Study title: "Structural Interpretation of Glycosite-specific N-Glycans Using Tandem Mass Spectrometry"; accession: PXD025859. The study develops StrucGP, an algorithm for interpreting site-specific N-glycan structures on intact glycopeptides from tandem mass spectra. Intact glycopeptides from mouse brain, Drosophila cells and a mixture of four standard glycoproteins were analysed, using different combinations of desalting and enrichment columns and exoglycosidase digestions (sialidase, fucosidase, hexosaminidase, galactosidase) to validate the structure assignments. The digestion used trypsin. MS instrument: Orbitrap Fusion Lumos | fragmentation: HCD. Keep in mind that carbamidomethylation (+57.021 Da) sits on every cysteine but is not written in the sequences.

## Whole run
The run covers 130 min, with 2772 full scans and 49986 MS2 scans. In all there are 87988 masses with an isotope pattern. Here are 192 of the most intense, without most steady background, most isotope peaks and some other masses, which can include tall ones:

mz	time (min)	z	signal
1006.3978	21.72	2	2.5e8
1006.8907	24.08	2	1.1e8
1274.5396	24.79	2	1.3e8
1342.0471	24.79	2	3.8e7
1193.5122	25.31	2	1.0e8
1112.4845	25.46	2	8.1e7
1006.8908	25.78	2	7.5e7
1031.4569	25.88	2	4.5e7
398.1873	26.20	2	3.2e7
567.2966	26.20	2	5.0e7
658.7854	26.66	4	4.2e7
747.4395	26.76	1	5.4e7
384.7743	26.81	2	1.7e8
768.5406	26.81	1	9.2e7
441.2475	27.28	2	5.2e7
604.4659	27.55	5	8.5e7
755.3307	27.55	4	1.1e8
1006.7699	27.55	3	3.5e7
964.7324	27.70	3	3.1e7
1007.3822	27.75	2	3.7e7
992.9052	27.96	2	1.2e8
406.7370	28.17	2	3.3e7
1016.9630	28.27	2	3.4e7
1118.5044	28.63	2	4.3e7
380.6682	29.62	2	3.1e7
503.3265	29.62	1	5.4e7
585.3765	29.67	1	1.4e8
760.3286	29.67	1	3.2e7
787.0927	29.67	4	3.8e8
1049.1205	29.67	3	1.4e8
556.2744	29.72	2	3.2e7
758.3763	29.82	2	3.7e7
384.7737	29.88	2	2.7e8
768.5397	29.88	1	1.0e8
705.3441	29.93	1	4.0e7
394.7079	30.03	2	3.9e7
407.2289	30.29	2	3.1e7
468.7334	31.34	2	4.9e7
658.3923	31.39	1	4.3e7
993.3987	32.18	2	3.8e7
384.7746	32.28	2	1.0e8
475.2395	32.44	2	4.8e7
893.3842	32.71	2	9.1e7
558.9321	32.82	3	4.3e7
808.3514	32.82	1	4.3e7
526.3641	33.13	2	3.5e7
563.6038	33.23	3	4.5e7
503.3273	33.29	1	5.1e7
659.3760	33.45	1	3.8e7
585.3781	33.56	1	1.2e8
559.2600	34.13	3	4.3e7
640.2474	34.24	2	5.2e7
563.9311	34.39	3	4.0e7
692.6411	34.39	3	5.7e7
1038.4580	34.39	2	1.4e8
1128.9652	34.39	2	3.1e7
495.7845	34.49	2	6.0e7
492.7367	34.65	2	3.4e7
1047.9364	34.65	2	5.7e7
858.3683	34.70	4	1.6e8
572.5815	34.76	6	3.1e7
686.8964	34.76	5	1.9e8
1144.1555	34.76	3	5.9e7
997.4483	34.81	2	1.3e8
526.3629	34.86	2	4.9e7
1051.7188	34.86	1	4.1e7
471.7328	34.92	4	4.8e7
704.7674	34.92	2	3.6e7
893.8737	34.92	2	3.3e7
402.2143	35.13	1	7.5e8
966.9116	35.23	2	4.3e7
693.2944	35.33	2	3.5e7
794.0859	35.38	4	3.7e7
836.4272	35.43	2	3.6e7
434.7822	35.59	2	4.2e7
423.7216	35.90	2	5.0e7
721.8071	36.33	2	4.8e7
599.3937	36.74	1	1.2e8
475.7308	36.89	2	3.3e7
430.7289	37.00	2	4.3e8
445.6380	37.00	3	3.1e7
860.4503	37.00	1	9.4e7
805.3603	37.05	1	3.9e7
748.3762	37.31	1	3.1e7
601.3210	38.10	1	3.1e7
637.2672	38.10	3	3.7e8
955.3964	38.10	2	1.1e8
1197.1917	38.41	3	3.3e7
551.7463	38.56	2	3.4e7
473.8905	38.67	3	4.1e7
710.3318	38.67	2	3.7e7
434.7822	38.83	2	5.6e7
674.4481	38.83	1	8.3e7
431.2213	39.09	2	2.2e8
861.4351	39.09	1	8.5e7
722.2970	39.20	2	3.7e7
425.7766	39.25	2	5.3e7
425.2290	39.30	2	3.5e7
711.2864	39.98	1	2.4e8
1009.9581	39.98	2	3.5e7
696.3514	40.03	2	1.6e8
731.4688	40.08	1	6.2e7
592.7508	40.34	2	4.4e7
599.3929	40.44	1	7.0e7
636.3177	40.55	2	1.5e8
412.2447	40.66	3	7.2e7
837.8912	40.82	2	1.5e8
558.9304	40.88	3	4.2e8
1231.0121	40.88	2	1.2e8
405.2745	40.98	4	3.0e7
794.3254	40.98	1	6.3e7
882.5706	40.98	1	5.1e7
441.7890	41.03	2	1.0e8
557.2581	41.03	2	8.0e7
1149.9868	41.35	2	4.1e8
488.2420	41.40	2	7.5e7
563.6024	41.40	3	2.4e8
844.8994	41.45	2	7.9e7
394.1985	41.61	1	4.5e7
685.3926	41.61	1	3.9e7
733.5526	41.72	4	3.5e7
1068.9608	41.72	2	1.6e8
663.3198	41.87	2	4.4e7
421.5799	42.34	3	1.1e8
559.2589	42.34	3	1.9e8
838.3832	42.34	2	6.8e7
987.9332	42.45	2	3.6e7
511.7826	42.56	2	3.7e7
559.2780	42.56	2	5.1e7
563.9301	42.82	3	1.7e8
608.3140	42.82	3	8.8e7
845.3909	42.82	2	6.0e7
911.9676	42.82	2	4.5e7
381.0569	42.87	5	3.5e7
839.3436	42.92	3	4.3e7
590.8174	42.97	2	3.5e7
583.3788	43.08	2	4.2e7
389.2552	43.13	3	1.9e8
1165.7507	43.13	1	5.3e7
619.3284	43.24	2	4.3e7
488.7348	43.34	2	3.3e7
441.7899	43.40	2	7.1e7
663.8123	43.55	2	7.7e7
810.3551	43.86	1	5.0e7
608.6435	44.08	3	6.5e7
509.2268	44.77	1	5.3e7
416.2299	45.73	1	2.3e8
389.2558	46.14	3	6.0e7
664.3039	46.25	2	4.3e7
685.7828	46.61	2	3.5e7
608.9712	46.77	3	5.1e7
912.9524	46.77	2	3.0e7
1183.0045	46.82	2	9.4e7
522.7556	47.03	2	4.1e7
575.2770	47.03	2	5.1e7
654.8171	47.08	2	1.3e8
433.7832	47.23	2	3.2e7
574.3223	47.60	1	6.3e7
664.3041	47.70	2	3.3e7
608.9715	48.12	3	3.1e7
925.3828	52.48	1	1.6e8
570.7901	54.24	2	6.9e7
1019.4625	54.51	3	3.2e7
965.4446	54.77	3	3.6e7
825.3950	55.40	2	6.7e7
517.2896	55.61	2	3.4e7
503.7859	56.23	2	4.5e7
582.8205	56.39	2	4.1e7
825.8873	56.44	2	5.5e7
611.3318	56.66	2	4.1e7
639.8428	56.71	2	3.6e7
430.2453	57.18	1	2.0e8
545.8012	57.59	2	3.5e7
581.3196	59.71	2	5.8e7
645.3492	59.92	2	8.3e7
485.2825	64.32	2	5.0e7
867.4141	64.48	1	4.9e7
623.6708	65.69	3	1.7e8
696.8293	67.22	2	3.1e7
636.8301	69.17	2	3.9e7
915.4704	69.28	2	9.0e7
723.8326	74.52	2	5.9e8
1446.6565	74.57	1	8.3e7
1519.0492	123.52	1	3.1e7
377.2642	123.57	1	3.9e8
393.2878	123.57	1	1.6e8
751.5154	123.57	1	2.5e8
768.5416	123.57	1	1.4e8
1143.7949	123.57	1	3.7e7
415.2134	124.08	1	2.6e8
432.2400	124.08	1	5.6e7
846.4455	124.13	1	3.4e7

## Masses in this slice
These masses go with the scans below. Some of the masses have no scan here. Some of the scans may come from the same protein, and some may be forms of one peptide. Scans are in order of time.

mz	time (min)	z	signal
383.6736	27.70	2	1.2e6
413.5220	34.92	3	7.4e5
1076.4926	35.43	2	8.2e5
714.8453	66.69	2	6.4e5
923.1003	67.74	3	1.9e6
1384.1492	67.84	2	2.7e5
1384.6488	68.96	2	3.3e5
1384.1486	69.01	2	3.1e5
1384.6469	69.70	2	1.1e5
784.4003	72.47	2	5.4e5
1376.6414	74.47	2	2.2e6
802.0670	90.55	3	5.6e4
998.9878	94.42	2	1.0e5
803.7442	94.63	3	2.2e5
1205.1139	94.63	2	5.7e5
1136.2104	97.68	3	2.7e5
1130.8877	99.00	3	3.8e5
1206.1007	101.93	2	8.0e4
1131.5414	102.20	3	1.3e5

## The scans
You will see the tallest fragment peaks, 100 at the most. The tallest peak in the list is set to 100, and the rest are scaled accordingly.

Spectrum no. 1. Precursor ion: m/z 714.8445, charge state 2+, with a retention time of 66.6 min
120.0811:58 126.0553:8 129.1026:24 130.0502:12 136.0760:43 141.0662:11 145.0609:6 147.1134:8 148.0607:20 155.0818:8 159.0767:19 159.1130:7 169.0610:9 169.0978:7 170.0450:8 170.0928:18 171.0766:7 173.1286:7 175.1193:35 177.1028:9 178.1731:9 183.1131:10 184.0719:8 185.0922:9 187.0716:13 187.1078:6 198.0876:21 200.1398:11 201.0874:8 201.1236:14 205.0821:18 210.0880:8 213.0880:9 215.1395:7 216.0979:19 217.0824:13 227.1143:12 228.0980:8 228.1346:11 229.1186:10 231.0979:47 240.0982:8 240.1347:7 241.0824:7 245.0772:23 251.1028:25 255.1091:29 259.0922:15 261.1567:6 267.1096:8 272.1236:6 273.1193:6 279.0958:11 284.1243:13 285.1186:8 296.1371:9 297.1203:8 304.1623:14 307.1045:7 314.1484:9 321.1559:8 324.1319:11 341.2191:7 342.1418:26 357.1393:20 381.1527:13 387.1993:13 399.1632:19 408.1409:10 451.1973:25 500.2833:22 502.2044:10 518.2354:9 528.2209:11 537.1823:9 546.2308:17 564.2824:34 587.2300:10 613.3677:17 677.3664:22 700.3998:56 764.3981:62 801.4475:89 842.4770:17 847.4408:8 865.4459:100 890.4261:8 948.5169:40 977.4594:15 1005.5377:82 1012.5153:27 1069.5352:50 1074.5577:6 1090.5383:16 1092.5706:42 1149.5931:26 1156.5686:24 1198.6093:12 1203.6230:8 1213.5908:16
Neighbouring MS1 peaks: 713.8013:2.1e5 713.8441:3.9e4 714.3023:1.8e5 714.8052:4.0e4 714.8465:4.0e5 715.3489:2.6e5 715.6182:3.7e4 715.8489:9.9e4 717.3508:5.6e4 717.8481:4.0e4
Peptide call: GGTGSGFTSLLM[Oxidation]ER
Conf.: confident, 99%
From: Tubulin alpha-1A chain (Tuba1a, P68369) (or a close relative)
Peak assignments:
y7 865.4459
y7-CH4SO 801.4475
y9-CH4SO 1005.5377
y6 764.3981
Imm-F 120.0811
y6-CH4SO 700.3998
y9 1069.5352
y10-CH4SO 1092.5706
y8-CH4SO 948.5169
y1 175.1193
y4 564.2824
b4-H2O 255.1091
y8 1012.5153
y11-CH4SO 1149.5931
b5-H2O 342.1418
y3 451.1973
y10 1156.5686
y4-CH4SO 500.2833
y5 677.3664
b3-H2O 198.0876
b3 216.0979
b6-H2O 399.1632
b7-H2O 546.2308
y5-CH4SO 613.3677
y11 1213.5908
y2 304.1623
y3-CH4SO 387.1993
y7-H2O 847.4408
b4 273.1193

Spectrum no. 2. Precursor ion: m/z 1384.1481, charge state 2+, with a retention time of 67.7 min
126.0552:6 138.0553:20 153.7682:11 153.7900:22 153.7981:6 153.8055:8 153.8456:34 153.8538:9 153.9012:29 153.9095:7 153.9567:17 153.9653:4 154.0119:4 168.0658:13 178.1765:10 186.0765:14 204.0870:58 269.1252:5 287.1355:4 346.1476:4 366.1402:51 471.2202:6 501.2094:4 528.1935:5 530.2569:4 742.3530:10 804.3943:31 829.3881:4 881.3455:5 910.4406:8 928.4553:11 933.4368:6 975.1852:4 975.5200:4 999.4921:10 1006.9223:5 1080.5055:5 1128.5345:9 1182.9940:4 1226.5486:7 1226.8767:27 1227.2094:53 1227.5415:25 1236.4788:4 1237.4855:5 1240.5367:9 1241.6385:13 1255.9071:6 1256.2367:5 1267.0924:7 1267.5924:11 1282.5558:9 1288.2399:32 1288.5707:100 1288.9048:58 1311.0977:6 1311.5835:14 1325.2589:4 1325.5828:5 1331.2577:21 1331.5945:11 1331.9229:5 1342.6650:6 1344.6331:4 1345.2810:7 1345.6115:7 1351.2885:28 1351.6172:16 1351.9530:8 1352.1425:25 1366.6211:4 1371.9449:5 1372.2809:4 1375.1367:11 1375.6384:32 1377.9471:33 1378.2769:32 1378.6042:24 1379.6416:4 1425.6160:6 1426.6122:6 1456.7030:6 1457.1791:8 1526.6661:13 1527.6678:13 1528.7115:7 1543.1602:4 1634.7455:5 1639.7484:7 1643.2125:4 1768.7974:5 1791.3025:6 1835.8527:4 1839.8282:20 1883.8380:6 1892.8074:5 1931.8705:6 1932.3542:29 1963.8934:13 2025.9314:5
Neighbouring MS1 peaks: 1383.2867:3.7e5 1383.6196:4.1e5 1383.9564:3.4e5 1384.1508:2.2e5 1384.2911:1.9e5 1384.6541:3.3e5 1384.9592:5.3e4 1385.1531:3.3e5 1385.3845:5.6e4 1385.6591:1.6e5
Peptide call: AYHEQLSVAEITNACFEPANQ[Deamidated]M[Oxidation]VK
Conf.: likely, 80%
Next best: AYHEQLSVAEITNACFEPAN[Deamidated]QM[Oxidation]VK - unlikely, 15%
The doubt is over which residue is modified.
From: Tubulin alpha-1A chain (Tuba1a, P68369) (or a close relative)
Peak assignments under the best match:
precursor-NH3++ 1375.6384
y7 804.3943
precursor-CH4SO++ 1352.1425
y16 1839.8282
y11 1311.5835
y13 isotope 1527.6678
b17 1963.8934
y13 1526.6661
precursor-H2O++ 1375.1367
y22++ isotope 1267.5924
b8 928.4553
b6 742.3530
b9 999.4921
y10 1240.5367
b10 1128.5345
b8-H2O 910.4406
y22++ 1267.0924
y14 1639.7484
y12 isotope 1426.6122
y12 1425.6160
y8 933.4368
b12 1342.6650
b23++ 1311.0977
b13 1456.7030
y15 1768.7974
y9 1080.5055
y18 2025.9314
int. TNA-H2O 269.1252
int. TNA 287.1355
b7 829.3881
b4 501.2094

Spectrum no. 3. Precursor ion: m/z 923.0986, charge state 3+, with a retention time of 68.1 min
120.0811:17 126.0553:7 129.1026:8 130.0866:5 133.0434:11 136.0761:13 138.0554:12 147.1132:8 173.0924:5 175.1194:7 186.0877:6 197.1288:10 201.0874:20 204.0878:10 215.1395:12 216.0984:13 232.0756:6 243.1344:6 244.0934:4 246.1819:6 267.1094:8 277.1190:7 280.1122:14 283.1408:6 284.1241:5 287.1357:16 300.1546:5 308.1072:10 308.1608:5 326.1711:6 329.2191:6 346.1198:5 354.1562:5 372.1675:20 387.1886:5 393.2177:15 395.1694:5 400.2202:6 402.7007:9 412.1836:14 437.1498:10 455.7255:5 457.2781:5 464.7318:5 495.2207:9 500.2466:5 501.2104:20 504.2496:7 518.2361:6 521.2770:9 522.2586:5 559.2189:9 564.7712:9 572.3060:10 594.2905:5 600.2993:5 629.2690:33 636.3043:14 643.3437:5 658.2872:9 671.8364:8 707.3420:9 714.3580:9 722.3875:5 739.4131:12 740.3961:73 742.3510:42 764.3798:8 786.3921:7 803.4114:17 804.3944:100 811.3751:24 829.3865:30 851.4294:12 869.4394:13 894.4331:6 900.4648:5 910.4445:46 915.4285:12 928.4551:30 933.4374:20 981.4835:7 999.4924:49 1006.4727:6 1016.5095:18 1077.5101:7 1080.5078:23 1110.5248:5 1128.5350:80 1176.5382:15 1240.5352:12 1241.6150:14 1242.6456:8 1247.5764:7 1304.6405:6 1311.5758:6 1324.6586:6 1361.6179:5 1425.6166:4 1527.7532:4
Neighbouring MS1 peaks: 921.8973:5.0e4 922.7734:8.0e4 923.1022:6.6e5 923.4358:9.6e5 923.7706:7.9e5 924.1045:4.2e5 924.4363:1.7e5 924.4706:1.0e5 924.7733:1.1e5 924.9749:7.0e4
Peptide call: AYHEQLSVAEITNACFEPANQ[Deamidated]M[Oxidation]VK
Conf.: possible, 60%
Next best: AYHEQLSVAEITNACFEPAN[Deamidated]QM[Oxidation]VK - possible, 40%
The doubt is over which residue is modified.
From: Tubulin alpha-1A chain (Tuba1a, P68369) (or a close relative)
Peak assignments under the best match:
y7 804.3944
b10 1128.5350
y7-CH4SO 740.3961
b9 999.4924
b8-H2O 910.4445
b6 742.3510
b5 629.2690
b7 829.3865
b8 928.4551
b7-H2O 811.3751
y9 1080.5078
y8 933.4374
b3 372.1675
b4 501.2104
int. AE 201.0874
y9-CH4SO 1016.5095
Imm-F 120.0811
int. TNA 287.1357
y10-CH4SO 1176.5382
y3 393.2177
int. CF-CO 280.1122
b11 1241.6150
int. EPAN 412.1836
y5 636.3043
int. TN 216.0984
y8-CH4SO 869.4394
Imm-Y 136.0761
y10 1240.5352
y8-H2O 915.4285
int. IT 215.1395
Imm-C(cam) 133.0434
y5-CH4SO 572.3060
int. IT-H2O 197.1288
int. CF 308.1072
int. CFE 437.1498
int. PANQ[Deamidated]M[Oxidation] 559.2189
y6 707.3420
y7++ 402.7007
int. PANQ[Deamidated]M[Oxidation]V 658.2872
a6 714.3580
b10++ 564.7712
b14++ 764.3798
y1 147.1132
b12++ 671.8364
y1-H2O 129.1026
int. HE 267.1094
y11-CH4SO 1247.5764
b9-H2O 981.4835
int. FE 277.1190
y4-H2O 504.2496
int. AC 232.0756
y11 1311.5758
int. NA 186.0877
b12-H2O 1324.6586
int. PAN 283.1408
y3-CH4SO 329.2191
y2 246.1819
int. ITNA 400.2202
int. EI 243.1344
a8 900.4648
b10-H2O 1110.5248
int. HEQ 395.1694
int. AE-CO 173.0924
int. NAC 346.1198
y4 522.2586
int. VAE 300.1546
b3-H2O 354.1562
y1-NH3 130.0866
y6-CH4SO 643.3437
int. SVAE 387.1886
b8++ 464.7318
b8-H2O++ 455.7255
b9++ 500.2466
y12-CH4SO 1361.6179
b14 1527.7532
int. NQ[Deamidated] 244.0934
y12 1425.6166

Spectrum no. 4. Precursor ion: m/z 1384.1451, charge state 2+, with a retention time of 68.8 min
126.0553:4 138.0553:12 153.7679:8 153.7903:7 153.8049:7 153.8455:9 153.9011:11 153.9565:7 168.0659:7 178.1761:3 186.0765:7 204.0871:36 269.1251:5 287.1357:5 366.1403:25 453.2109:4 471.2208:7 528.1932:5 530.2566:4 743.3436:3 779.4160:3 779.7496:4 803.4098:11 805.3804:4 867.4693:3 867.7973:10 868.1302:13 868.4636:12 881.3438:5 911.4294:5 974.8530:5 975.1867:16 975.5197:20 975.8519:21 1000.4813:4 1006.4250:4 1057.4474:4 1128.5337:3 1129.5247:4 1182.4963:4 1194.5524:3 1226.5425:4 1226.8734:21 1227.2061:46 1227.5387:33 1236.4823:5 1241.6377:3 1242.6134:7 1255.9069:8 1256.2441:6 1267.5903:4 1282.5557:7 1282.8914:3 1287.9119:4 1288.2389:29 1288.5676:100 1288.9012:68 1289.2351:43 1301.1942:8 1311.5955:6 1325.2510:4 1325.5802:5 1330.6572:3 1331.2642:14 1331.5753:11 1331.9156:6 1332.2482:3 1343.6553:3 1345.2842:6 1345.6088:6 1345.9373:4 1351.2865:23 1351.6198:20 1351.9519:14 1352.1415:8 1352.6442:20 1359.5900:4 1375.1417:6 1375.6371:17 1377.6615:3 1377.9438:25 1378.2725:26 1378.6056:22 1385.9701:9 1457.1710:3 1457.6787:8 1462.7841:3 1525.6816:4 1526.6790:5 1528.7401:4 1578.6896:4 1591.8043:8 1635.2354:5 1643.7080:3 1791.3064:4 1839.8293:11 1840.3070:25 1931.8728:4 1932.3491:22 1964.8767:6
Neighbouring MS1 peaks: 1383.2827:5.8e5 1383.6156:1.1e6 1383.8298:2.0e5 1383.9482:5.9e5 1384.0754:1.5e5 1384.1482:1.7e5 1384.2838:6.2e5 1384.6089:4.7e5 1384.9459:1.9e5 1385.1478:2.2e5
Peptide call: AYHEQ[Deamidated]LSVAEITNACFEPANQM[Oxidation]VK
Conf.: unlikely, 35%
From: Tubulin alpha-1A chain (Tuba1a, P68369) (or a close relative), if the peptide is right
Peak assignments:
precursor-CH4SO++ isotope 1352.6442
precursor-NH3++ 1375.6371
y8-CH4SO 868.4636
y7 803.4098
b13 1457.6787
precursor-CH4SO++ 1352.1415
b11 1242.6134
precursor-H2O++ 1375.1417
b17 1964.8767
b8-H2O 911.4294
y13 isotope 1526.6790
b10 1129.5247
y13 1525.6816
b14 1528.7401
b9 1000.4813
b12 1343.6553
b6 743.3436

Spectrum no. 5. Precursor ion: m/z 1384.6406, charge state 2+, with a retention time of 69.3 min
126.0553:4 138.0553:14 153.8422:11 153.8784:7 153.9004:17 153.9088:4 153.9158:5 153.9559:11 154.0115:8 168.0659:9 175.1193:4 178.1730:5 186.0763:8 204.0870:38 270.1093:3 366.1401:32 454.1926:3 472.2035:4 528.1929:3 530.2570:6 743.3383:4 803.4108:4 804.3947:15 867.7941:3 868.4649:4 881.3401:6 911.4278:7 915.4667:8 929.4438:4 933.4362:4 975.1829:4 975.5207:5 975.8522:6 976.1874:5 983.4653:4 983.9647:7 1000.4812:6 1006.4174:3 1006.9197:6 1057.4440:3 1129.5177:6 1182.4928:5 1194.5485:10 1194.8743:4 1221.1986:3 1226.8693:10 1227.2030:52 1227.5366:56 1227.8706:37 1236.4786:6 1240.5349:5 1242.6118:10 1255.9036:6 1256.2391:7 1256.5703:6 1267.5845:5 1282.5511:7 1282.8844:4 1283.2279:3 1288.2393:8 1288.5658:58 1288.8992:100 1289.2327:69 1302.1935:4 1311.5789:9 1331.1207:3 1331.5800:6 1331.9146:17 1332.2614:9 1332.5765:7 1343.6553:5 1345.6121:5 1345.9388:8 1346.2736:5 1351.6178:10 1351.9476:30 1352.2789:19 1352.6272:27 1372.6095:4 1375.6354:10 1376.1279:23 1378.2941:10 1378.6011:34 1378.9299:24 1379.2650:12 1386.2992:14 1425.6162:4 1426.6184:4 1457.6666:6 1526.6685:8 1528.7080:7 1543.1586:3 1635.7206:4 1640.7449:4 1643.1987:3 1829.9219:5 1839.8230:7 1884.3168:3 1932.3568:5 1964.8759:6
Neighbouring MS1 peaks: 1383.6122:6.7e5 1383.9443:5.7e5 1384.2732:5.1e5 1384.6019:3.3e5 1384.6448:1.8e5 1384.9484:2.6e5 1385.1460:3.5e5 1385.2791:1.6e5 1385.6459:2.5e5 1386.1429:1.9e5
Peptide call: AYHEQ[Deamidated]LSVAEITNACFEPANQ[Deamidated]M[Oxidation]VK
Conf.: likely, 75%
Next best: AYHEQ[Deamidated]LSVAEITNACFEPAN[Deamidated]QM[Oxidation]VK - unlikely, 15%
The doubt is over which residue is modified.
From: Tubulin alpha-1A chain (Tuba1a, P68369) (or a close relative)
Peak assignments under the best match:
precursor-CH4SO++ 1352.6272
precursor-NH3++ 1376.1279
y7 804.3947
precursor-H2O++ 1375.6354
b11 1242.6118
y11 1311.5789
y13 1526.6685
y16 1839.8230
b8-H2O 911.4278
b17 1964.8759
b9 1000.4812
b10 1129.5177
y10 1240.5349
b12 1343.6553
y22++ 1267.5845
b8 929.4438
b6 743.3383
y12 isotope 1426.6184
y8 933.4362
y12 1425.6162

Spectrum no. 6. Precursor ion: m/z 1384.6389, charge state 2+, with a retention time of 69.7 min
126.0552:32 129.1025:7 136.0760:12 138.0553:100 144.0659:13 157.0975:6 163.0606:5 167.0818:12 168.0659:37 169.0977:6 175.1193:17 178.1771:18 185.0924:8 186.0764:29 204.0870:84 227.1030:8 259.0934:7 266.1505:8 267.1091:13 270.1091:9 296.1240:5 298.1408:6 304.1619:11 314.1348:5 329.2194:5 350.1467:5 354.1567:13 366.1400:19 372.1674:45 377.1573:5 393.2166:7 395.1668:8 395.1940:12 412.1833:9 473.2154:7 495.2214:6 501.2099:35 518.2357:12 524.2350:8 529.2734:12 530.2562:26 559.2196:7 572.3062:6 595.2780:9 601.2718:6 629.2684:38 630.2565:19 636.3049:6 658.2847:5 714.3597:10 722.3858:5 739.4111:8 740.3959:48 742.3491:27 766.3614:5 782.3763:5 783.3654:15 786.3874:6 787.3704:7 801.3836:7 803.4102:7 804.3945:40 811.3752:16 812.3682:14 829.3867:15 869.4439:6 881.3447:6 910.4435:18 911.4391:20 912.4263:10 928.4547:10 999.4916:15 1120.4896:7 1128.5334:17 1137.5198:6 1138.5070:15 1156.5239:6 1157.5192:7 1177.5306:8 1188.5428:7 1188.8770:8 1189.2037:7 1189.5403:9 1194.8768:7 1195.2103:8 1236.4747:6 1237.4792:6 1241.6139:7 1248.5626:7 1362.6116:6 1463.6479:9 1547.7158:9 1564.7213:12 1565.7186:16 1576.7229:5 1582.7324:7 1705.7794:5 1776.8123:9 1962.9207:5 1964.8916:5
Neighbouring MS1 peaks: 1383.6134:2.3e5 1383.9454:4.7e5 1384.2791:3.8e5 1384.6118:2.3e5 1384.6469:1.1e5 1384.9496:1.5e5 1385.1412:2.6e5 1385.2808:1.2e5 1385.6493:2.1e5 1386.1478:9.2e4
Peptide call: AYHEQLSVAEITN[Deamidated]ACFEPANQ[Deamidated]M[Oxidation]VK
Conf.: likely, 75%
Next best: AYHEQLSVAEITN[Deamidated]ACFEPAN[Deamidated]QM[Oxidation]VK - unlikely, 15%
The doubt is over which residue is modified.
From: Tubulin alpha-1A chain (Tuba1a, P68369) (or a close relative)
Peak assignments under the best match:
y7-CH4SO 740.3959
b3 372.1674
y7 804.3945
b5 629.2684
b4 501.2099
b6 742.3491
b8-H2O isotope 911.4391
b8-H2O 910.4435
b10 1128.5334
b7-H2O 811.3752
b9 999.4916
b7 829.3867
b3-H2O 354.1567
Imm-Y 136.0760
a6 714.3597
b8 928.4547
y13-CH4SO 1463.6479
y16-CH4SO 1776.8123
int. EPAN 412.1833
int. HEQ 395.1668
y1-H2O 129.1025
y7-NH3 787.3704
int. PANQ[Deamidated]M[Oxidation] 559.2196
a4 473.2154
y3 393.2166
b11 1241.6139
y5 636.3049
y5-CH4SO 572.3062
a5 601.2718
y8-CH4SO 869.4439
int. EPA 298.1408
int. HEQ-H2O 377.1573
y3-CH4SO 329.2194
y15-CH4SO 1705.7794
int. PANQ[Deamidated]M[Oxidation]V 658.2847
y18-CH4SO 1962.9207

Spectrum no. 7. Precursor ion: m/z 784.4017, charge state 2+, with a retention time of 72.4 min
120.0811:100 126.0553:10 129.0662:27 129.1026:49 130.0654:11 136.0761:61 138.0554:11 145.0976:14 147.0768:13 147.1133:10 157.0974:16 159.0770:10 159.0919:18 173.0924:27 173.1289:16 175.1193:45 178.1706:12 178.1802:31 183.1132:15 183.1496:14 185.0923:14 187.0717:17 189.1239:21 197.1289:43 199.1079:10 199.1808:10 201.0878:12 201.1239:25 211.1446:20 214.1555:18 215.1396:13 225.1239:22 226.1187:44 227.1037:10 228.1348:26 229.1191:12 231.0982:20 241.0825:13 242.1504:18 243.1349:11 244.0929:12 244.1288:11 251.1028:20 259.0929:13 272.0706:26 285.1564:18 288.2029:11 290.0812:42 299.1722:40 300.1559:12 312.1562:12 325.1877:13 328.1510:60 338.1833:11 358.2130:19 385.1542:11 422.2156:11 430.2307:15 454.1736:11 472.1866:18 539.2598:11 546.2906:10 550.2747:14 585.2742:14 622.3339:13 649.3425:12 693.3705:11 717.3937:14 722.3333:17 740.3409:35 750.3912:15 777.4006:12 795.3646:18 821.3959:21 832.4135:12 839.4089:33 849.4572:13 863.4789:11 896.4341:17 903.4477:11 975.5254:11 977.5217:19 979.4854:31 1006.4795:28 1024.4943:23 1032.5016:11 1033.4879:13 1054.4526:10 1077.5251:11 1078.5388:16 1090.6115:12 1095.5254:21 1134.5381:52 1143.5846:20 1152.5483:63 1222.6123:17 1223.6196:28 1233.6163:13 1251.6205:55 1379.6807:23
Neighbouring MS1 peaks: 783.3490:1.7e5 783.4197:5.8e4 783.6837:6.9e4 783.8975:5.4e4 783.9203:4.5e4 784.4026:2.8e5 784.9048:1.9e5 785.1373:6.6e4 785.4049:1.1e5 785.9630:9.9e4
Peptide call: ECISIHVGQAGVQIG
Conf.: confident, 99%
From: Tubulin alpha-1A chain (Tuba1a, P68369) (or a close relative)
Peak assignments:
b11 1152.5483
b12 1251.6205
b11-H2O 1134.5381
b2 290.0812
y3-H2O 299.1722
b6 740.3409
b7 839.4089
a12 1223.6196
b9-H2O 1006.4795
b2-H2O 272.0706
int. AGV 228.1348
b13 1379.6807
b9 1024.4943
b10 1095.5254
y2 189.1239
b7-H2O 821.3959
b4-H2O 472.1866
int. VGQ 285.1564
b6-H2O 722.3333
b8 896.4341
b5-H2O 585.2742
b12-H2O 1233.6163
y3-NH3 300.1559
int. SIH 338.1833
b3-H2O 385.1542
b10-H2O++ 539.2598
b10-H2O 1077.5251
int. HVGQ 422.2156

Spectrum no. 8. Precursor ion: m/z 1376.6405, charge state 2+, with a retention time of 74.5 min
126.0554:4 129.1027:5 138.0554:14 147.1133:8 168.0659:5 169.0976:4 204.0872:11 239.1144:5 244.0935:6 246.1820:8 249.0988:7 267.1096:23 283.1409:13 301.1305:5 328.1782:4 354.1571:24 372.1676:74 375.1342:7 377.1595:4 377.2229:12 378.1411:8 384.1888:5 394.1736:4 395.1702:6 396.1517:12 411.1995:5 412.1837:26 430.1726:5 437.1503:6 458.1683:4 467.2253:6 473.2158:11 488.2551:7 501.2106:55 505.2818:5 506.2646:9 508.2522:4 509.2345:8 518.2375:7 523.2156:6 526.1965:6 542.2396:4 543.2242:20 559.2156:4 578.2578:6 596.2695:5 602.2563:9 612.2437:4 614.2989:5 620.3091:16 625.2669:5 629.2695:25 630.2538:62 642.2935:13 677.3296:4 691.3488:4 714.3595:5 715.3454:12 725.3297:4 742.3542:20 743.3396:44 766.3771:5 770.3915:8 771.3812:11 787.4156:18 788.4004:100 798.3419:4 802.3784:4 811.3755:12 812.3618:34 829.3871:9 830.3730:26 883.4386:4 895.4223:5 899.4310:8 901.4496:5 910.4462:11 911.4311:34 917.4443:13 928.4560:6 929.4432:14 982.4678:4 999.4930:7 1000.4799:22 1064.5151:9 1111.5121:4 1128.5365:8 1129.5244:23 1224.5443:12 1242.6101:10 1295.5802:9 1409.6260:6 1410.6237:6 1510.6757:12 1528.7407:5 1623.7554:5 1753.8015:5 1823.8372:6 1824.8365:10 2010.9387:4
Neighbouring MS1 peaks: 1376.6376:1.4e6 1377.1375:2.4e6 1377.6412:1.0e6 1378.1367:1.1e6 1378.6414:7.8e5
Peptide call: AYHEQ[Deamidated]LSVAEITNACFEPANQ[Deamidated]MVK
Conf.: possible, 55%
Next best: AYHEQ[Deamidated]LSVAEITNACFEPAN[Deamidated]QMVK - unlikely, 30%
The doubt is over which residue is modified.
From: Tubulin alpha-1A chain (Tuba1a, P68369) (or a close relative), if the peptide is right
Peak assignments under the best match:
y7 788.4004
b3 372.1676
b5 630.2538
b4 501.2106
b6 743.3396
b7-H2O 812.3618
b8-H2O 911.4311
int. EPAN 412.1837
b7 830.3730
b3-H2O 354.1571
b10 1129.5244
int. HE 267.1096
b9 1000.4799
int. PANQ[Deamidated]M 543.2242
y5 620.3091
b8 929.4432
int. PAN 283.1409
int. PANQ[Deamidated]MV 642.2935
y8 917.4443
int. HEQ[Deamidated] 396.1517
y3 377.2229
a6 715.3454
y13 1510.6757
y10 1224.5443
a4 473.2158
y7-NH3 771.3812
b11 1242.6101
y16 isotope 1824.8365
y11 1295.5802
y4 506.2646
y9 1064.5151
a5 602.2563
y2 246.1820
int. HEQ[Deamidated]-H2O 378.1411
y1 147.1133
int. HEQ[Deamidated]L 509.2345
y8-H2O 899.4310
y4-H2O 488.2551
int. NQ[Deamidated]M 375.1342
int. HE-H2O 249.0988
y12 isotope 1410.6237
y16 1823.8372
int. NQ[Deamidated] 244.0935
y12 1409.6260
int. CFE 437.1503
int. YH 301.1305
y1-H2O 129.1027
a8 901.4496
y14 1623.7554
int. HE-CO 239.1144
int. YHE 430.1726
b14 1528.7407
b6-H2O 725.3297
b5-H2O 612.2437
int. PA 169.0976
b10-H2O 1111.5121
b9-H2O 982.4678
y6 691.3488
a7 802.3784
int. YHEQ[Deamidated] 559.2156

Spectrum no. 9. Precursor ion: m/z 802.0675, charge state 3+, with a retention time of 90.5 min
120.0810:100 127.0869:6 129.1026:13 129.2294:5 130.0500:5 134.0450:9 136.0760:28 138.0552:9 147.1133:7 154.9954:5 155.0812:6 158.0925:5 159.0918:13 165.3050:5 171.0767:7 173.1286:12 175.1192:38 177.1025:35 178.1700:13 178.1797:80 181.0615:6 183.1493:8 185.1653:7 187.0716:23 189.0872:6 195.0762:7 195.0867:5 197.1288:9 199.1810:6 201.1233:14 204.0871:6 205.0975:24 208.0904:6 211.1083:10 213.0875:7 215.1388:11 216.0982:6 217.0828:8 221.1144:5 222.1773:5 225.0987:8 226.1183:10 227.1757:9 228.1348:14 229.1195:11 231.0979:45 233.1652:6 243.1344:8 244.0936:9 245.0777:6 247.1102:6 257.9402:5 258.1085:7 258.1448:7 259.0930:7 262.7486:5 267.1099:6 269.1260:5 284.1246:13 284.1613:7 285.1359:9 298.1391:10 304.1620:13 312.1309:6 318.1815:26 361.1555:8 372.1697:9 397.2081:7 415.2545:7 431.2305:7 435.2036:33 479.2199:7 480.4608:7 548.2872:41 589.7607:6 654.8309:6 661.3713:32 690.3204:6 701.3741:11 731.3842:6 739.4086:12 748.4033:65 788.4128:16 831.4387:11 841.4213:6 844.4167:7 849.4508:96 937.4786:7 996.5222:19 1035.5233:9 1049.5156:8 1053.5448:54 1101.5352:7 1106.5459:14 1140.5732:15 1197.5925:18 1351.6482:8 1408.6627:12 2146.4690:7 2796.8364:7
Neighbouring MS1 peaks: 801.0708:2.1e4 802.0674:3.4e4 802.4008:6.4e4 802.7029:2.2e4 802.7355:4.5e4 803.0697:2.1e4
Peptide call: GFLVFHSFGGGTGSGFTSLLMER
Conf.: confident, 99%
From: Tubulin alpha-1A chain (Tuba1a, P68369) (or a close relative)
Peak assignments:
Imm-F 120.0810
y7 849.4508
y6 748.4033
y9 1053.5448
y4 548.2872
y1 175.1192
a2 177.1025
y3 435.2036
y5 661.3713
b3 318.1815
b2 205.0975
y8 996.5222
y11 1197.5925
b7 788.4128
y10 1140.5732
b11 1106.5459
int. SL 201.1233
y2 304.1620
int. SL-CO 173.1286
b15 1408.6627
y7-H2O 831.4387
b6 701.3741
int. FHS 372.1697
int. FH 285.1359
int. LL 227.1757
y9-H2O 1035.5233
int. HS 225.0987
b14 1351.6482
b10 1049.5156
int. TSLL 415.2545
int. TS-H2O 171.0767
y6-NH3 731.3842
int. LL-CO 199.1810
int. GGT 216.0982
int. TS 189.0872
y1-NH3 158.0925

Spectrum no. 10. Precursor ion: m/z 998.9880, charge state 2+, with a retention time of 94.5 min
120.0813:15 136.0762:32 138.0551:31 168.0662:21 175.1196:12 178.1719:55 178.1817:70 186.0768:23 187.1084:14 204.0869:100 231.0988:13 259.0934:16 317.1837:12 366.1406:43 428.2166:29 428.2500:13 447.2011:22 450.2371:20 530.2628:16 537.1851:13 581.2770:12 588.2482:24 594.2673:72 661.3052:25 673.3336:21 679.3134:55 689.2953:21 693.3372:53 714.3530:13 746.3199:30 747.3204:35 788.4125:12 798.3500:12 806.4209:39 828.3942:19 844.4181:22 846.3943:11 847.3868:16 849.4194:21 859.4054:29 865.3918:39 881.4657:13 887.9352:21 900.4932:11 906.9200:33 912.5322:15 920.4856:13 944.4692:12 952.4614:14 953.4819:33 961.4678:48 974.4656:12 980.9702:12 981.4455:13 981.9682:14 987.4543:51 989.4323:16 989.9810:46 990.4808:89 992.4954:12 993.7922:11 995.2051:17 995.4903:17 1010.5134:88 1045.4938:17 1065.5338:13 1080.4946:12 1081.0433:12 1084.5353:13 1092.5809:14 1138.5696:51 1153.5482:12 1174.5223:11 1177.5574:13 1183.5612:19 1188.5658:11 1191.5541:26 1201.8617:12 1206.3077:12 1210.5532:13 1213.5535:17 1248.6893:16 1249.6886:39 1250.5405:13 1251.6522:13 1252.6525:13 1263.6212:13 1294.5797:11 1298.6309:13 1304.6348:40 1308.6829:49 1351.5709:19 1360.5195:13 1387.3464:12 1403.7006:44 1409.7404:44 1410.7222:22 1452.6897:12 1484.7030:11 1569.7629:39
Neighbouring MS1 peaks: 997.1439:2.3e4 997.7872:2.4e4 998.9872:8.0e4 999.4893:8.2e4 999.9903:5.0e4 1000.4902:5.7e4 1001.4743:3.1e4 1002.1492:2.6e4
Peptide call: LADQCTGLQGFLVFHSFG
Conf.: confident, 99%
From: Tubulin alpha-1A chain (Tuba1a, P68369) (or a close relative)
Peak assignments:
precursor-NH3++ 990.4808
y9 1010.5134
y5 594.2673
y6 693.3372
y10 1138.5696
b9 987.4543
y12 1308.6829
b17++ 961.4678
precursor-H2O++ 989.9810
b13 1403.7006
y13 1409.7404
b12 1304.6348
y7 806.4209
y14 1569.7629
y16++ 906.9200
y8 953.4819
b7 746.3199
b4 428.2166
b8 859.4054
b11 1191.5541
b5 588.2482
b15++ 844.4181
y4 447.2011
y15++ 849.4194
b6 689.2953
b16++ 887.9352
Imm-F 120.0813
b17-H2O++ 952.4614
y11 isotope 1252.6525
y11 1251.6522
y9-H2O 992.4954
y7-H2O 788.4125
b11-NH3 1174.5223

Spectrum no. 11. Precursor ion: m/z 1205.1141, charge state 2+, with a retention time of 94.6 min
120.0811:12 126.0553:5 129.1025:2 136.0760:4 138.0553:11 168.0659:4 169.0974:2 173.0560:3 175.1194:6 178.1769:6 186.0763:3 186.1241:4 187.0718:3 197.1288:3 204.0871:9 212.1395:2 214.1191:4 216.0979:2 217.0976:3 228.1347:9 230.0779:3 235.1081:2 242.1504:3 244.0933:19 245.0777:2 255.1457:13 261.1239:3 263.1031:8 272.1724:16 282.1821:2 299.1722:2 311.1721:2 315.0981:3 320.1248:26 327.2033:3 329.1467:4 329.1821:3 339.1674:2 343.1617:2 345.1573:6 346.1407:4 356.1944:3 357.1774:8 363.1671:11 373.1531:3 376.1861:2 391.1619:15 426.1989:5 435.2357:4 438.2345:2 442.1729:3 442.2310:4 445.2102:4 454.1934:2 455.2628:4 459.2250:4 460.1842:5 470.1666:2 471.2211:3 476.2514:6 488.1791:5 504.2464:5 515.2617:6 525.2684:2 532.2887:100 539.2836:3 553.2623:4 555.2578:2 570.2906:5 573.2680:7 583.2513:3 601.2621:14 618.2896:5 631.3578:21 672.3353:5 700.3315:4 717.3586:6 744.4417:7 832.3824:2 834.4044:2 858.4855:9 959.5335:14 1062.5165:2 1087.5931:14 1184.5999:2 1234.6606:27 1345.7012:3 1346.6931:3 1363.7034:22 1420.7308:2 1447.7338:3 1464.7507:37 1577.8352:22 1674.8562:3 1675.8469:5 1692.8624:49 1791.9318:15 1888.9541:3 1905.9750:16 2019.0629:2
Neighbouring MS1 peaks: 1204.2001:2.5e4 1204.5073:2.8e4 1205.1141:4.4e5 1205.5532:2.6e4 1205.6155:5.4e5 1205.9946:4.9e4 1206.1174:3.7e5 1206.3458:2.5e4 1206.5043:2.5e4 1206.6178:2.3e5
Peptide call: FDGALNVDLTEFQTNLVPYPR
Conf.: confident, 99%
From: Tubulin alpha-1A chain (Tuba1a, P68369) (or a close relative)
Peak assignments:
y4 532.2887
y14 1692.8624
y12 1464.7507
y10 1234.6606
b3 320.1248
y11 1363.7034
y13 1577.8352
y5 631.3578
int. DGA 244.0933
y2 272.1724
y16 1905.9750
b4 391.1619
y15 1791.9318
y8 959.5335
y9 1087.5931
b6-NH3 601.2621
y2-NH3 255.1457
Imm-F 120.0811
a4 363.1671
int. LN 228.1347
y7 858.4855
int. DGAL 357.1774
b2 263.1031
y6 744.4417
b7 717.3586
a5 476.2514
y1 175.1194
y4-NH3 515.2617
y14-NH3 1675.8469
b6 618.2896
b5 504.2464
int. LNVD 442.2310
int. NVD 329.1467
Imm-Y 136.0760
int. NV 214.1191
b7-NH3 700.3315
y3 435.2357
int. NV-CO 186.1241
int. VP 197.1288
int. LNV 327.2033
int. GAL 242.1504
b4-H2O 373.1531
int. GALN 356.1944
y14-H2O 1674.8562
int. TNL 329.1821
y16-NH3 1888.9541
y12-NH3 1447.7338
int. PY 261.1239
y11-H2O isotope 1346.6931
int. DG 173.0560
y11-H2O 1345.7012
int. TNL-H2O 311.1721
b8 832.3824
a2 235.1081
y17 2019.0629
int. TN 216.0979
int. ALN 299.1722

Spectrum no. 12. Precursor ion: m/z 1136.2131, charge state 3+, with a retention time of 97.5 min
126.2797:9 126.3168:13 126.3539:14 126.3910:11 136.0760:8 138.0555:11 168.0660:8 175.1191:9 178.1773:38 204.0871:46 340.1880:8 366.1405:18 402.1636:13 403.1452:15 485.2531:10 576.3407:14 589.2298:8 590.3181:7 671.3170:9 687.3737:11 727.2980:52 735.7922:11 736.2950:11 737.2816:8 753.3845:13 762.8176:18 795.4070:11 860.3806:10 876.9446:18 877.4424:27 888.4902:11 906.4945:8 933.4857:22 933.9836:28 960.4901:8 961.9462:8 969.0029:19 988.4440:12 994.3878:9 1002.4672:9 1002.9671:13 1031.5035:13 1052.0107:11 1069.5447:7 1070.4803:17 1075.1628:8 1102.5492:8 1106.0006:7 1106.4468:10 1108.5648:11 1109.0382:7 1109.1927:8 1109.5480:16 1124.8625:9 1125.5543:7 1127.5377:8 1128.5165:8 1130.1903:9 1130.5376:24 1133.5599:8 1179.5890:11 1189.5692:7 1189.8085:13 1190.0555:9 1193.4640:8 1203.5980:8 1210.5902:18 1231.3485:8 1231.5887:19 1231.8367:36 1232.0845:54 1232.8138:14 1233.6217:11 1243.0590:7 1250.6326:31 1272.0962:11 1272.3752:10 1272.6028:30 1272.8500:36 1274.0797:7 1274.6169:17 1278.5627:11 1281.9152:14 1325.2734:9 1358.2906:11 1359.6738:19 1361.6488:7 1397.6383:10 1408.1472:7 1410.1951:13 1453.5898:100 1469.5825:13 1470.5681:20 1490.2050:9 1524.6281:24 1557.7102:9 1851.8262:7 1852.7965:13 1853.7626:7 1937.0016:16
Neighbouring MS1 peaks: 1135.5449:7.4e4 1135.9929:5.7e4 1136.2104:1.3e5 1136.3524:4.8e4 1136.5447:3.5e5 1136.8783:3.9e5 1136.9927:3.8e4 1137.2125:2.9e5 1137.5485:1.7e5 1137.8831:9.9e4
Peptide call: LADQCTGLQGFLVFHSFGGGTGSGFTSLLM[Oxidation]ER
Conf.: probable, 90%
From: Tubulin alpha-1A chain (Tuba1a, P68369) (or a close relative)
Peak assignments:
y12-CH4SO 1250.6326
precursor-NH3+++ 1130.5376
y26++ 1359.6738
y23++ 1210.5902
y24++ 1274.6169
y19++ isotope 1002.9671
y27++ 1410.1951
y20++ 1052.0107
y19++ 1002.4672
y28++ 1490.2050
y1 175.1191
y9 1069.5447

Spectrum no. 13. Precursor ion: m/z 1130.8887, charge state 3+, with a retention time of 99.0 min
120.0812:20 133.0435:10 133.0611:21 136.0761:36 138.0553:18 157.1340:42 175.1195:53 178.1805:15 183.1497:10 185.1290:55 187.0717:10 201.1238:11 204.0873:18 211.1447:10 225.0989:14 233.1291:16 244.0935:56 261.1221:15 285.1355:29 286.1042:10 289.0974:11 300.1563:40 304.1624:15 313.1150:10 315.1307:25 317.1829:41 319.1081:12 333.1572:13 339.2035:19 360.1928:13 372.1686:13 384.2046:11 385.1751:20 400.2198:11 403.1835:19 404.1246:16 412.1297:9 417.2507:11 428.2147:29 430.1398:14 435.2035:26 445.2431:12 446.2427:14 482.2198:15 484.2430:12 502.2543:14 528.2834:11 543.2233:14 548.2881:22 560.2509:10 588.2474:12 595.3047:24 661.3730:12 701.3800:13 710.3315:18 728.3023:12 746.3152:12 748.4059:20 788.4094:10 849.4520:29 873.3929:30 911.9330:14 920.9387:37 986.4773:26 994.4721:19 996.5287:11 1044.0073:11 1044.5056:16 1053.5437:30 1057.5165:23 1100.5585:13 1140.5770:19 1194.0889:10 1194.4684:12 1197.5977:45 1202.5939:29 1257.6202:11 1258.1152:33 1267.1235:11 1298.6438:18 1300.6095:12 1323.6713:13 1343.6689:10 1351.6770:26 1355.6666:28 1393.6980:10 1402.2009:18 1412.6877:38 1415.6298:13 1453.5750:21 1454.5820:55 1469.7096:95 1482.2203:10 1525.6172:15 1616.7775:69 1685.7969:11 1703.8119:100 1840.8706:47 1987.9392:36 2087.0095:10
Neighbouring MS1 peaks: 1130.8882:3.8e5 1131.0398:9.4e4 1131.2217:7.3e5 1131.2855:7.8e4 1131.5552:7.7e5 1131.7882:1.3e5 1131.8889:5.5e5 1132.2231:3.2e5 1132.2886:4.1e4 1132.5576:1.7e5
Relative to scan 12, the neutral mass is about 15.97 Da lighter. Recurring here: that scan's y1. Shifted by that mass, divided by the ion's charge: that scan's y19++ to 994.4721, y20++ to 1044.0073, y23++ to 1202.5939, y26++ to 1351.6770, y27++ to 1402.2009.
Peptide call: LADQCTGLQGFLVFHSFGGGTGSGFTSLLMER
Conf.: confident, 99%
From: Tubulin alpha-1A chain (Tuba1a, P68369) (or a close relative)
Peak assignments:
y17 1703.8119
y15 1469.7096
y16 1616.7775
int. DQ 244.0935
b2 185.1290
y1 175.1195
y18 1840.8706
y11 1197.5977
a2 157.1340
b3 300.1563
y14 1412.6877
y18++ 920.9387
y19 1987.9392
y24-NH3++ 1258.1152
y9 1053.5437
y23++ 1202.5939
int. FH 285.1355
y7 849.4520
b4 428.2147
y13 1355.6666
y26++ 1351.6770
y3 435.2035
int. ADQ 315.1307
y4 548.2881
Imm-F 120.0812
y6 748.4059
y10 1140.5770
y19++ 994.4721
y12 1298.6438
y27++ 1402.2009
int. DQC 404.1246
y20++ isotope 1044.5056
y2 304.1624
int. HS 225.0989
int. LQGF 446.2427
y18-H2O++ 911.9330
y21++ 1100.5585
int. FHS 372.1686
int. QGF 333.1572
int. CTG 319.1081
b7-H2O 728.3023
b5 588.2474
y5 661.3730
b7 746.3152
int. GFLV 417.2507
y17-H2O 1685.7969
a4 400.2198
y20++ 1044.0073
int. SL 201.1238
int. QC 289.0974
y24-H2O++ 1257.6202
int. VFH 384.2046
y8 996.5287
y27-NH3++ 1393.6980
a5 560.2509
Imm-C(cam) 133.0435
y23-NH3++ 1194.0889
int. AD 187.0717
y28++ 1482.2203
y20 2087.0095
Looks chimeric with: VSDTVVEPYNATLSVHQLVENTDETYSIDNEALYDICFR, charge 4, m/z 1130.79; its peaks: b4 403.1835, y3 482.2198, b5 502.2543, y4 595.3047, y5 710.3315, y6 873.3929, y7 986.4773, y8 1057.5165, y10 1300.6095, y11 1415.6298

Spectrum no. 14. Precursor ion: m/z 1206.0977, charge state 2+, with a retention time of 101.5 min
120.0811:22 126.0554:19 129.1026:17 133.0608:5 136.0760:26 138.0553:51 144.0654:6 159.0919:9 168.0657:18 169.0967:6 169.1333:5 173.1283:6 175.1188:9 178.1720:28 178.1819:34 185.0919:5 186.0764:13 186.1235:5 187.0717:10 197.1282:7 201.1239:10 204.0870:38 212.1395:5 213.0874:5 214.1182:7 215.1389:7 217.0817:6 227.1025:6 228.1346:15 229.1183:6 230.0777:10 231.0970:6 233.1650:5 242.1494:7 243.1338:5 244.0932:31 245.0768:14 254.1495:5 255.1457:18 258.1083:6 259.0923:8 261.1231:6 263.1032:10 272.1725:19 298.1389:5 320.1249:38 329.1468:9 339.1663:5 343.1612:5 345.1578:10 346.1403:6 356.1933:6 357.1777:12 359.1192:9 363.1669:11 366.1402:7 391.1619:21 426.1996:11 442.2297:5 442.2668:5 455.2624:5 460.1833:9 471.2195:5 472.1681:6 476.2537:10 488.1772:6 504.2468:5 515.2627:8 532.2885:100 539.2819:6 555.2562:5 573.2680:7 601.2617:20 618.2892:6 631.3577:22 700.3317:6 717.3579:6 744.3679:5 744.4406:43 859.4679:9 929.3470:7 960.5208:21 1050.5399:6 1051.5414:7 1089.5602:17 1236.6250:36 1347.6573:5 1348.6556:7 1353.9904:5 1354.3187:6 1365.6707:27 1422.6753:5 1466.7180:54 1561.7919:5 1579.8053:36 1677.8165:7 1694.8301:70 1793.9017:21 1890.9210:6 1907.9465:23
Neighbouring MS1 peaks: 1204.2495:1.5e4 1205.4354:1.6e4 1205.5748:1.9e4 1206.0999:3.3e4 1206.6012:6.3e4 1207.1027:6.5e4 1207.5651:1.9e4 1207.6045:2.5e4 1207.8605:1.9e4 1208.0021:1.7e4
Relative to scan 11, the neutral mass is about 1.97 Da heavier. Shared peaks include that scan's b5, b6, b7, y1, y2, y4, y5 and y6. Shifted by that mass: scan 11's y9 to 1089.5602, y10 to 1236.6250, y11 to 1365.6707, y12 to 1466.7180, y13 to 1579.8053.
Peptide call: FDGALNVDLTEFQ[Deamidated]TN[Deamidated]LVPYPR
Conf.: confident, 99%
From: Tubulin alpha-1A chain (Tuba1a, P68369) (or a close relative)
Peak assignments:
y4 532.2885
y14 1694.8301
y12 1466.7180
y6 744.4406
b3 320.1249
y10 1236.6250
y13 1579.8053
int. DGA 244.0932
y11 1365.6707
Imm-Y 136.0760
y16 1907.9465
Imm-F 120.0811
y5 631.3577
b4 391.1619
y15 1793.9017
y8 960.5208
b6-NH3 601.2617
y2 272.1725
y2-NH3 255.1457
y9 1089.5602
int. LN 228.1346
int. DGAL 357.1777
a4 363.1669
int. DL-CO 201.1239
a5 476.2537
b2 263.1032
int. NVD 329.1468
y1 175.1188
y7 859.4679
y4-NH3 515.2627
y11-NH3 1348.6556
y14-NH3 1677.8165
int. NV 214.1182
int. GAL 242.1494
int. LT 215.1389
int. VP 197.1282
b6 618.2892
int. TE 231.0970
int. TN[Deamidated] 217.0817
b7-NH3 700.3317
y16-NH3 1890.9210
b7 717.3579
int. GALN 356.1933
int. DL 229.1183
int. PY 261.1231
int. LNVD 442.2297
b5 504.2468
int. VP-CO 169.1333
y13-H2O 1561.7919
int. NV-CO 186.1235
y11-H2O 1347.6573
int. TE-H2O 213.0874

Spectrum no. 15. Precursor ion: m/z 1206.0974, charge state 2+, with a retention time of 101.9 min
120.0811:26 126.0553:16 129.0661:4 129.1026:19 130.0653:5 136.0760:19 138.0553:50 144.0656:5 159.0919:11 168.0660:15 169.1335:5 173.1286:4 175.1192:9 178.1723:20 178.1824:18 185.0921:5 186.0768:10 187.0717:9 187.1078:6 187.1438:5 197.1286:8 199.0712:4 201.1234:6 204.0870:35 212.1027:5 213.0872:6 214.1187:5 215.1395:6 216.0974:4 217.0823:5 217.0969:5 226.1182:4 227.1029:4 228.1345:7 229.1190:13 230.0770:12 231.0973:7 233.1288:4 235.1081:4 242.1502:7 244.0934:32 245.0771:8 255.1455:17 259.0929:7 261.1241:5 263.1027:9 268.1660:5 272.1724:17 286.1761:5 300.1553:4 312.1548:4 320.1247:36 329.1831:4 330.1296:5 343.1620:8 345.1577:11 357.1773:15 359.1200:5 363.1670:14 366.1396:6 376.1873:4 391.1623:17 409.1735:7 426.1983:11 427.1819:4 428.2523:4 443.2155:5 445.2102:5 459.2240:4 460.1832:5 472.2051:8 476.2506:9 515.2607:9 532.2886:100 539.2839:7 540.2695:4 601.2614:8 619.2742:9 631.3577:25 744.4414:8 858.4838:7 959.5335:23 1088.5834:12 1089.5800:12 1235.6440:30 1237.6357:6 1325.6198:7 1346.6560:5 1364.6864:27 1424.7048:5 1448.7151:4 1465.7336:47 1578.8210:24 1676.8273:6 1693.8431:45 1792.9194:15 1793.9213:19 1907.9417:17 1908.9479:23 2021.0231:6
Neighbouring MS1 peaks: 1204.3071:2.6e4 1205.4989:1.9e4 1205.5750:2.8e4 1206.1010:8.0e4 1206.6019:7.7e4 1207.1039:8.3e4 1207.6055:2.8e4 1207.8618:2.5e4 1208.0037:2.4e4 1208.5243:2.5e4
Same precursor as scan 14 and at about the same time. A modification may sit on another residue here, which would move the fragments between the two sites. The peaks in common include that scan's b3, b4, y1, y2, y4, y5, y6 and y16.
Peptide call: FDGALN[Deamidated]VDLTEFQ[Deamidated]TNLVPYPR
Conf.: confident, 99%
From: Tubulin alpha-1A chain (Tuba1a, P68369) (or a close relative)
Peak assignments:
y4 532.2886
y12 1465.7336
y14 1693.8431
b3 320.1247
int. DGA 244.0934
y10 1235.6440
y11 1364.6864
Imm-F 120.0811
y5 631.3577
y13 1578.8210
y8 959.5335
y16 isotope 1908.9479
y15 isotope 1793.9213
Imm-Y 136.0760
y2 272.1724
y16 1907.9417
b4 391.1623
y2-NH3 255.1455
y15 1792.9194
int. DGAL 357.1773
a4 363.1670
int. LN[Deamidated] 229.1190
y9 isotope 1089.5800
y9 1088.5834
y1 175.1192
y4-NH3 515.2607
b6 619.2742
b2 263.1027
int. VP 197.1286
b6-H2O 601.2614
y6 744.4414
y7 858.4838
int. TE 231.0973
int. GAL 242.1502
int. NL 228.1345
int. LN[Deamidated]-CO 201.1234
int. LT 215.1395
y14-NH3 1676.8273
int. TE-H2O 213.0872
y17 2021.0231
int. LN[Deamidated]VD 443.2155
int. LT-CO 187.1438
int. N[Deamidated]VD 330.1296
int. VP-CO 169.1335
int. PY 261.1241
int. ALN[Deamidated] 300.1553
int. TN 216.0974
int. PY-CO 233.1288
a2 235.1081
y12-NH3 1448.7151
int. TNLV 428.2523
int. TNL 329.1831
int. GA 129.0661

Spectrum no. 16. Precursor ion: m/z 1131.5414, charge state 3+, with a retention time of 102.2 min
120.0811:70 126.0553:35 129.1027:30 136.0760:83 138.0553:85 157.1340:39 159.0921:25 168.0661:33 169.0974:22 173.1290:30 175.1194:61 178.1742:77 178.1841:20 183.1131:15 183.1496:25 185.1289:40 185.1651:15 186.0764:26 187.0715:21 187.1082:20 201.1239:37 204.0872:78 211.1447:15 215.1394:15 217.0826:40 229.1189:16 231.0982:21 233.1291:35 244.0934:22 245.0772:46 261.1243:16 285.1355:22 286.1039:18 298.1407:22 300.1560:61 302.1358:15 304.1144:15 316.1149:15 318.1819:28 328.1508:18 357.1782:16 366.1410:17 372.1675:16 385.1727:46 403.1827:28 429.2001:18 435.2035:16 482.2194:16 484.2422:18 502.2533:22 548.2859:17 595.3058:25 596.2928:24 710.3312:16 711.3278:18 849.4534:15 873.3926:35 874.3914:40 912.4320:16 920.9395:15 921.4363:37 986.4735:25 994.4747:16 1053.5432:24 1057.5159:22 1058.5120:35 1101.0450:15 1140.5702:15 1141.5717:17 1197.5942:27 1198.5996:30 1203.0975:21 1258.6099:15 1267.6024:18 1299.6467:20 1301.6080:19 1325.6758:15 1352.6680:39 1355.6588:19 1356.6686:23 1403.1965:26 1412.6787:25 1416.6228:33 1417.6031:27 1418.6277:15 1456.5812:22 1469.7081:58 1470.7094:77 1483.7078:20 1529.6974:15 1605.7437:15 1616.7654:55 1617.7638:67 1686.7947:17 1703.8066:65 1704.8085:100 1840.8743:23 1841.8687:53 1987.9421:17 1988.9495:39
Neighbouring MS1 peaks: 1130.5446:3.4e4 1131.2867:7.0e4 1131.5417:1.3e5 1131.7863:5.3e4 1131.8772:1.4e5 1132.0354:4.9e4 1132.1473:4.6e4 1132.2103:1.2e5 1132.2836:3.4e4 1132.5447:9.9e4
Peptide call: no peptide assigned

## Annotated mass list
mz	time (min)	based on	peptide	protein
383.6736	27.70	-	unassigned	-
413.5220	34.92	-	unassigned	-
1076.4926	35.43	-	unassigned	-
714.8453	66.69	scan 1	GGTGSGFTSLLM[Oxidation]ER	Tuba1a (or a close relative)
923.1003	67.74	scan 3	AYHEQLSVAEITNACFEPANQ[Deamidated]M[Oxidation]VK (site uncertain)	Tuba1a (or a close relative)
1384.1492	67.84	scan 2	AYHEQLSVAEITNACFEPANQ[Deamidated]M[Oxidation]VK (site uncertain)	Tuba1a (or a close relative)
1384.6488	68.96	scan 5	AYHEQ[Deamidated]LSVAEITNACFEPANQ[Deamidated]M[Oxidation]VK (site uncertain)	Tuba1a (or a close relative)
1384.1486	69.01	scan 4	AYHEQ[Deamidated]LSVAEITNACFEPANQM[Oxidation]VK (only a guess)	Tuba1a (or a close relative), if the peptide is right
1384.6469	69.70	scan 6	AYHEQLSVAEITN[Deamidated]ACFEPANQ[Deamidated]M[Oxidation]VK (site uncertain)	Tuba1a (or a close relative)
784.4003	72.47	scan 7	ECISIHVGQAGVQIG	Tuba1a (or a close relative)
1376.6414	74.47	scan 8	AYHEQ[Deamidated]LSVAEITNACFEPANQ[Deamidated]MVK (uncertain)	Tuba1a (or a close relative), if the peptide is right
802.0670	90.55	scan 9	GFLVFHSFGGGTGSGFTSLLMER	Tuba1a (or a close relative)
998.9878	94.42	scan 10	LADQCTGLQGFLVFHSFG	Tuba1a (or a close relative)
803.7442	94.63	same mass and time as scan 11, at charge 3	FDGALNVDLTEFQTNLVPYPR	Tuba1a (or a close relative)
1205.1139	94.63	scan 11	FDGALNVDLTEFQTNLVPYPR	Tuba1a (or a close relative)
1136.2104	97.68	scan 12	LADQCTGLQGFLVFHSFGGGTGSGFTSLLM[Oxidation]ER	Tuba1a (or a close relative)
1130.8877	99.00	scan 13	LADQCTGLQGFLVFHSFGGGTGSGFTSLLMER	Tuba1a (or a close relative)
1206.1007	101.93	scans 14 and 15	FDGALNVDLTEFQ[Deamidated]TN[Deamidated]LVPYPR	Tuba1a (or a close relative)
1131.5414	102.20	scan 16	unassigned	-

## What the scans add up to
- Scans 1, 2, 3, 5, 6, 7, 9, 10, 11, 12, 13, 14 and 15: 7 peptides of Tubulin alpha-1A chain (Tuba1a, P68369). These scans cover residues 3-17, 125-156, 244-264 and 281-304 of its 451 residues. Each could also come from a close relative. Scans 4 and 8 may belong here too.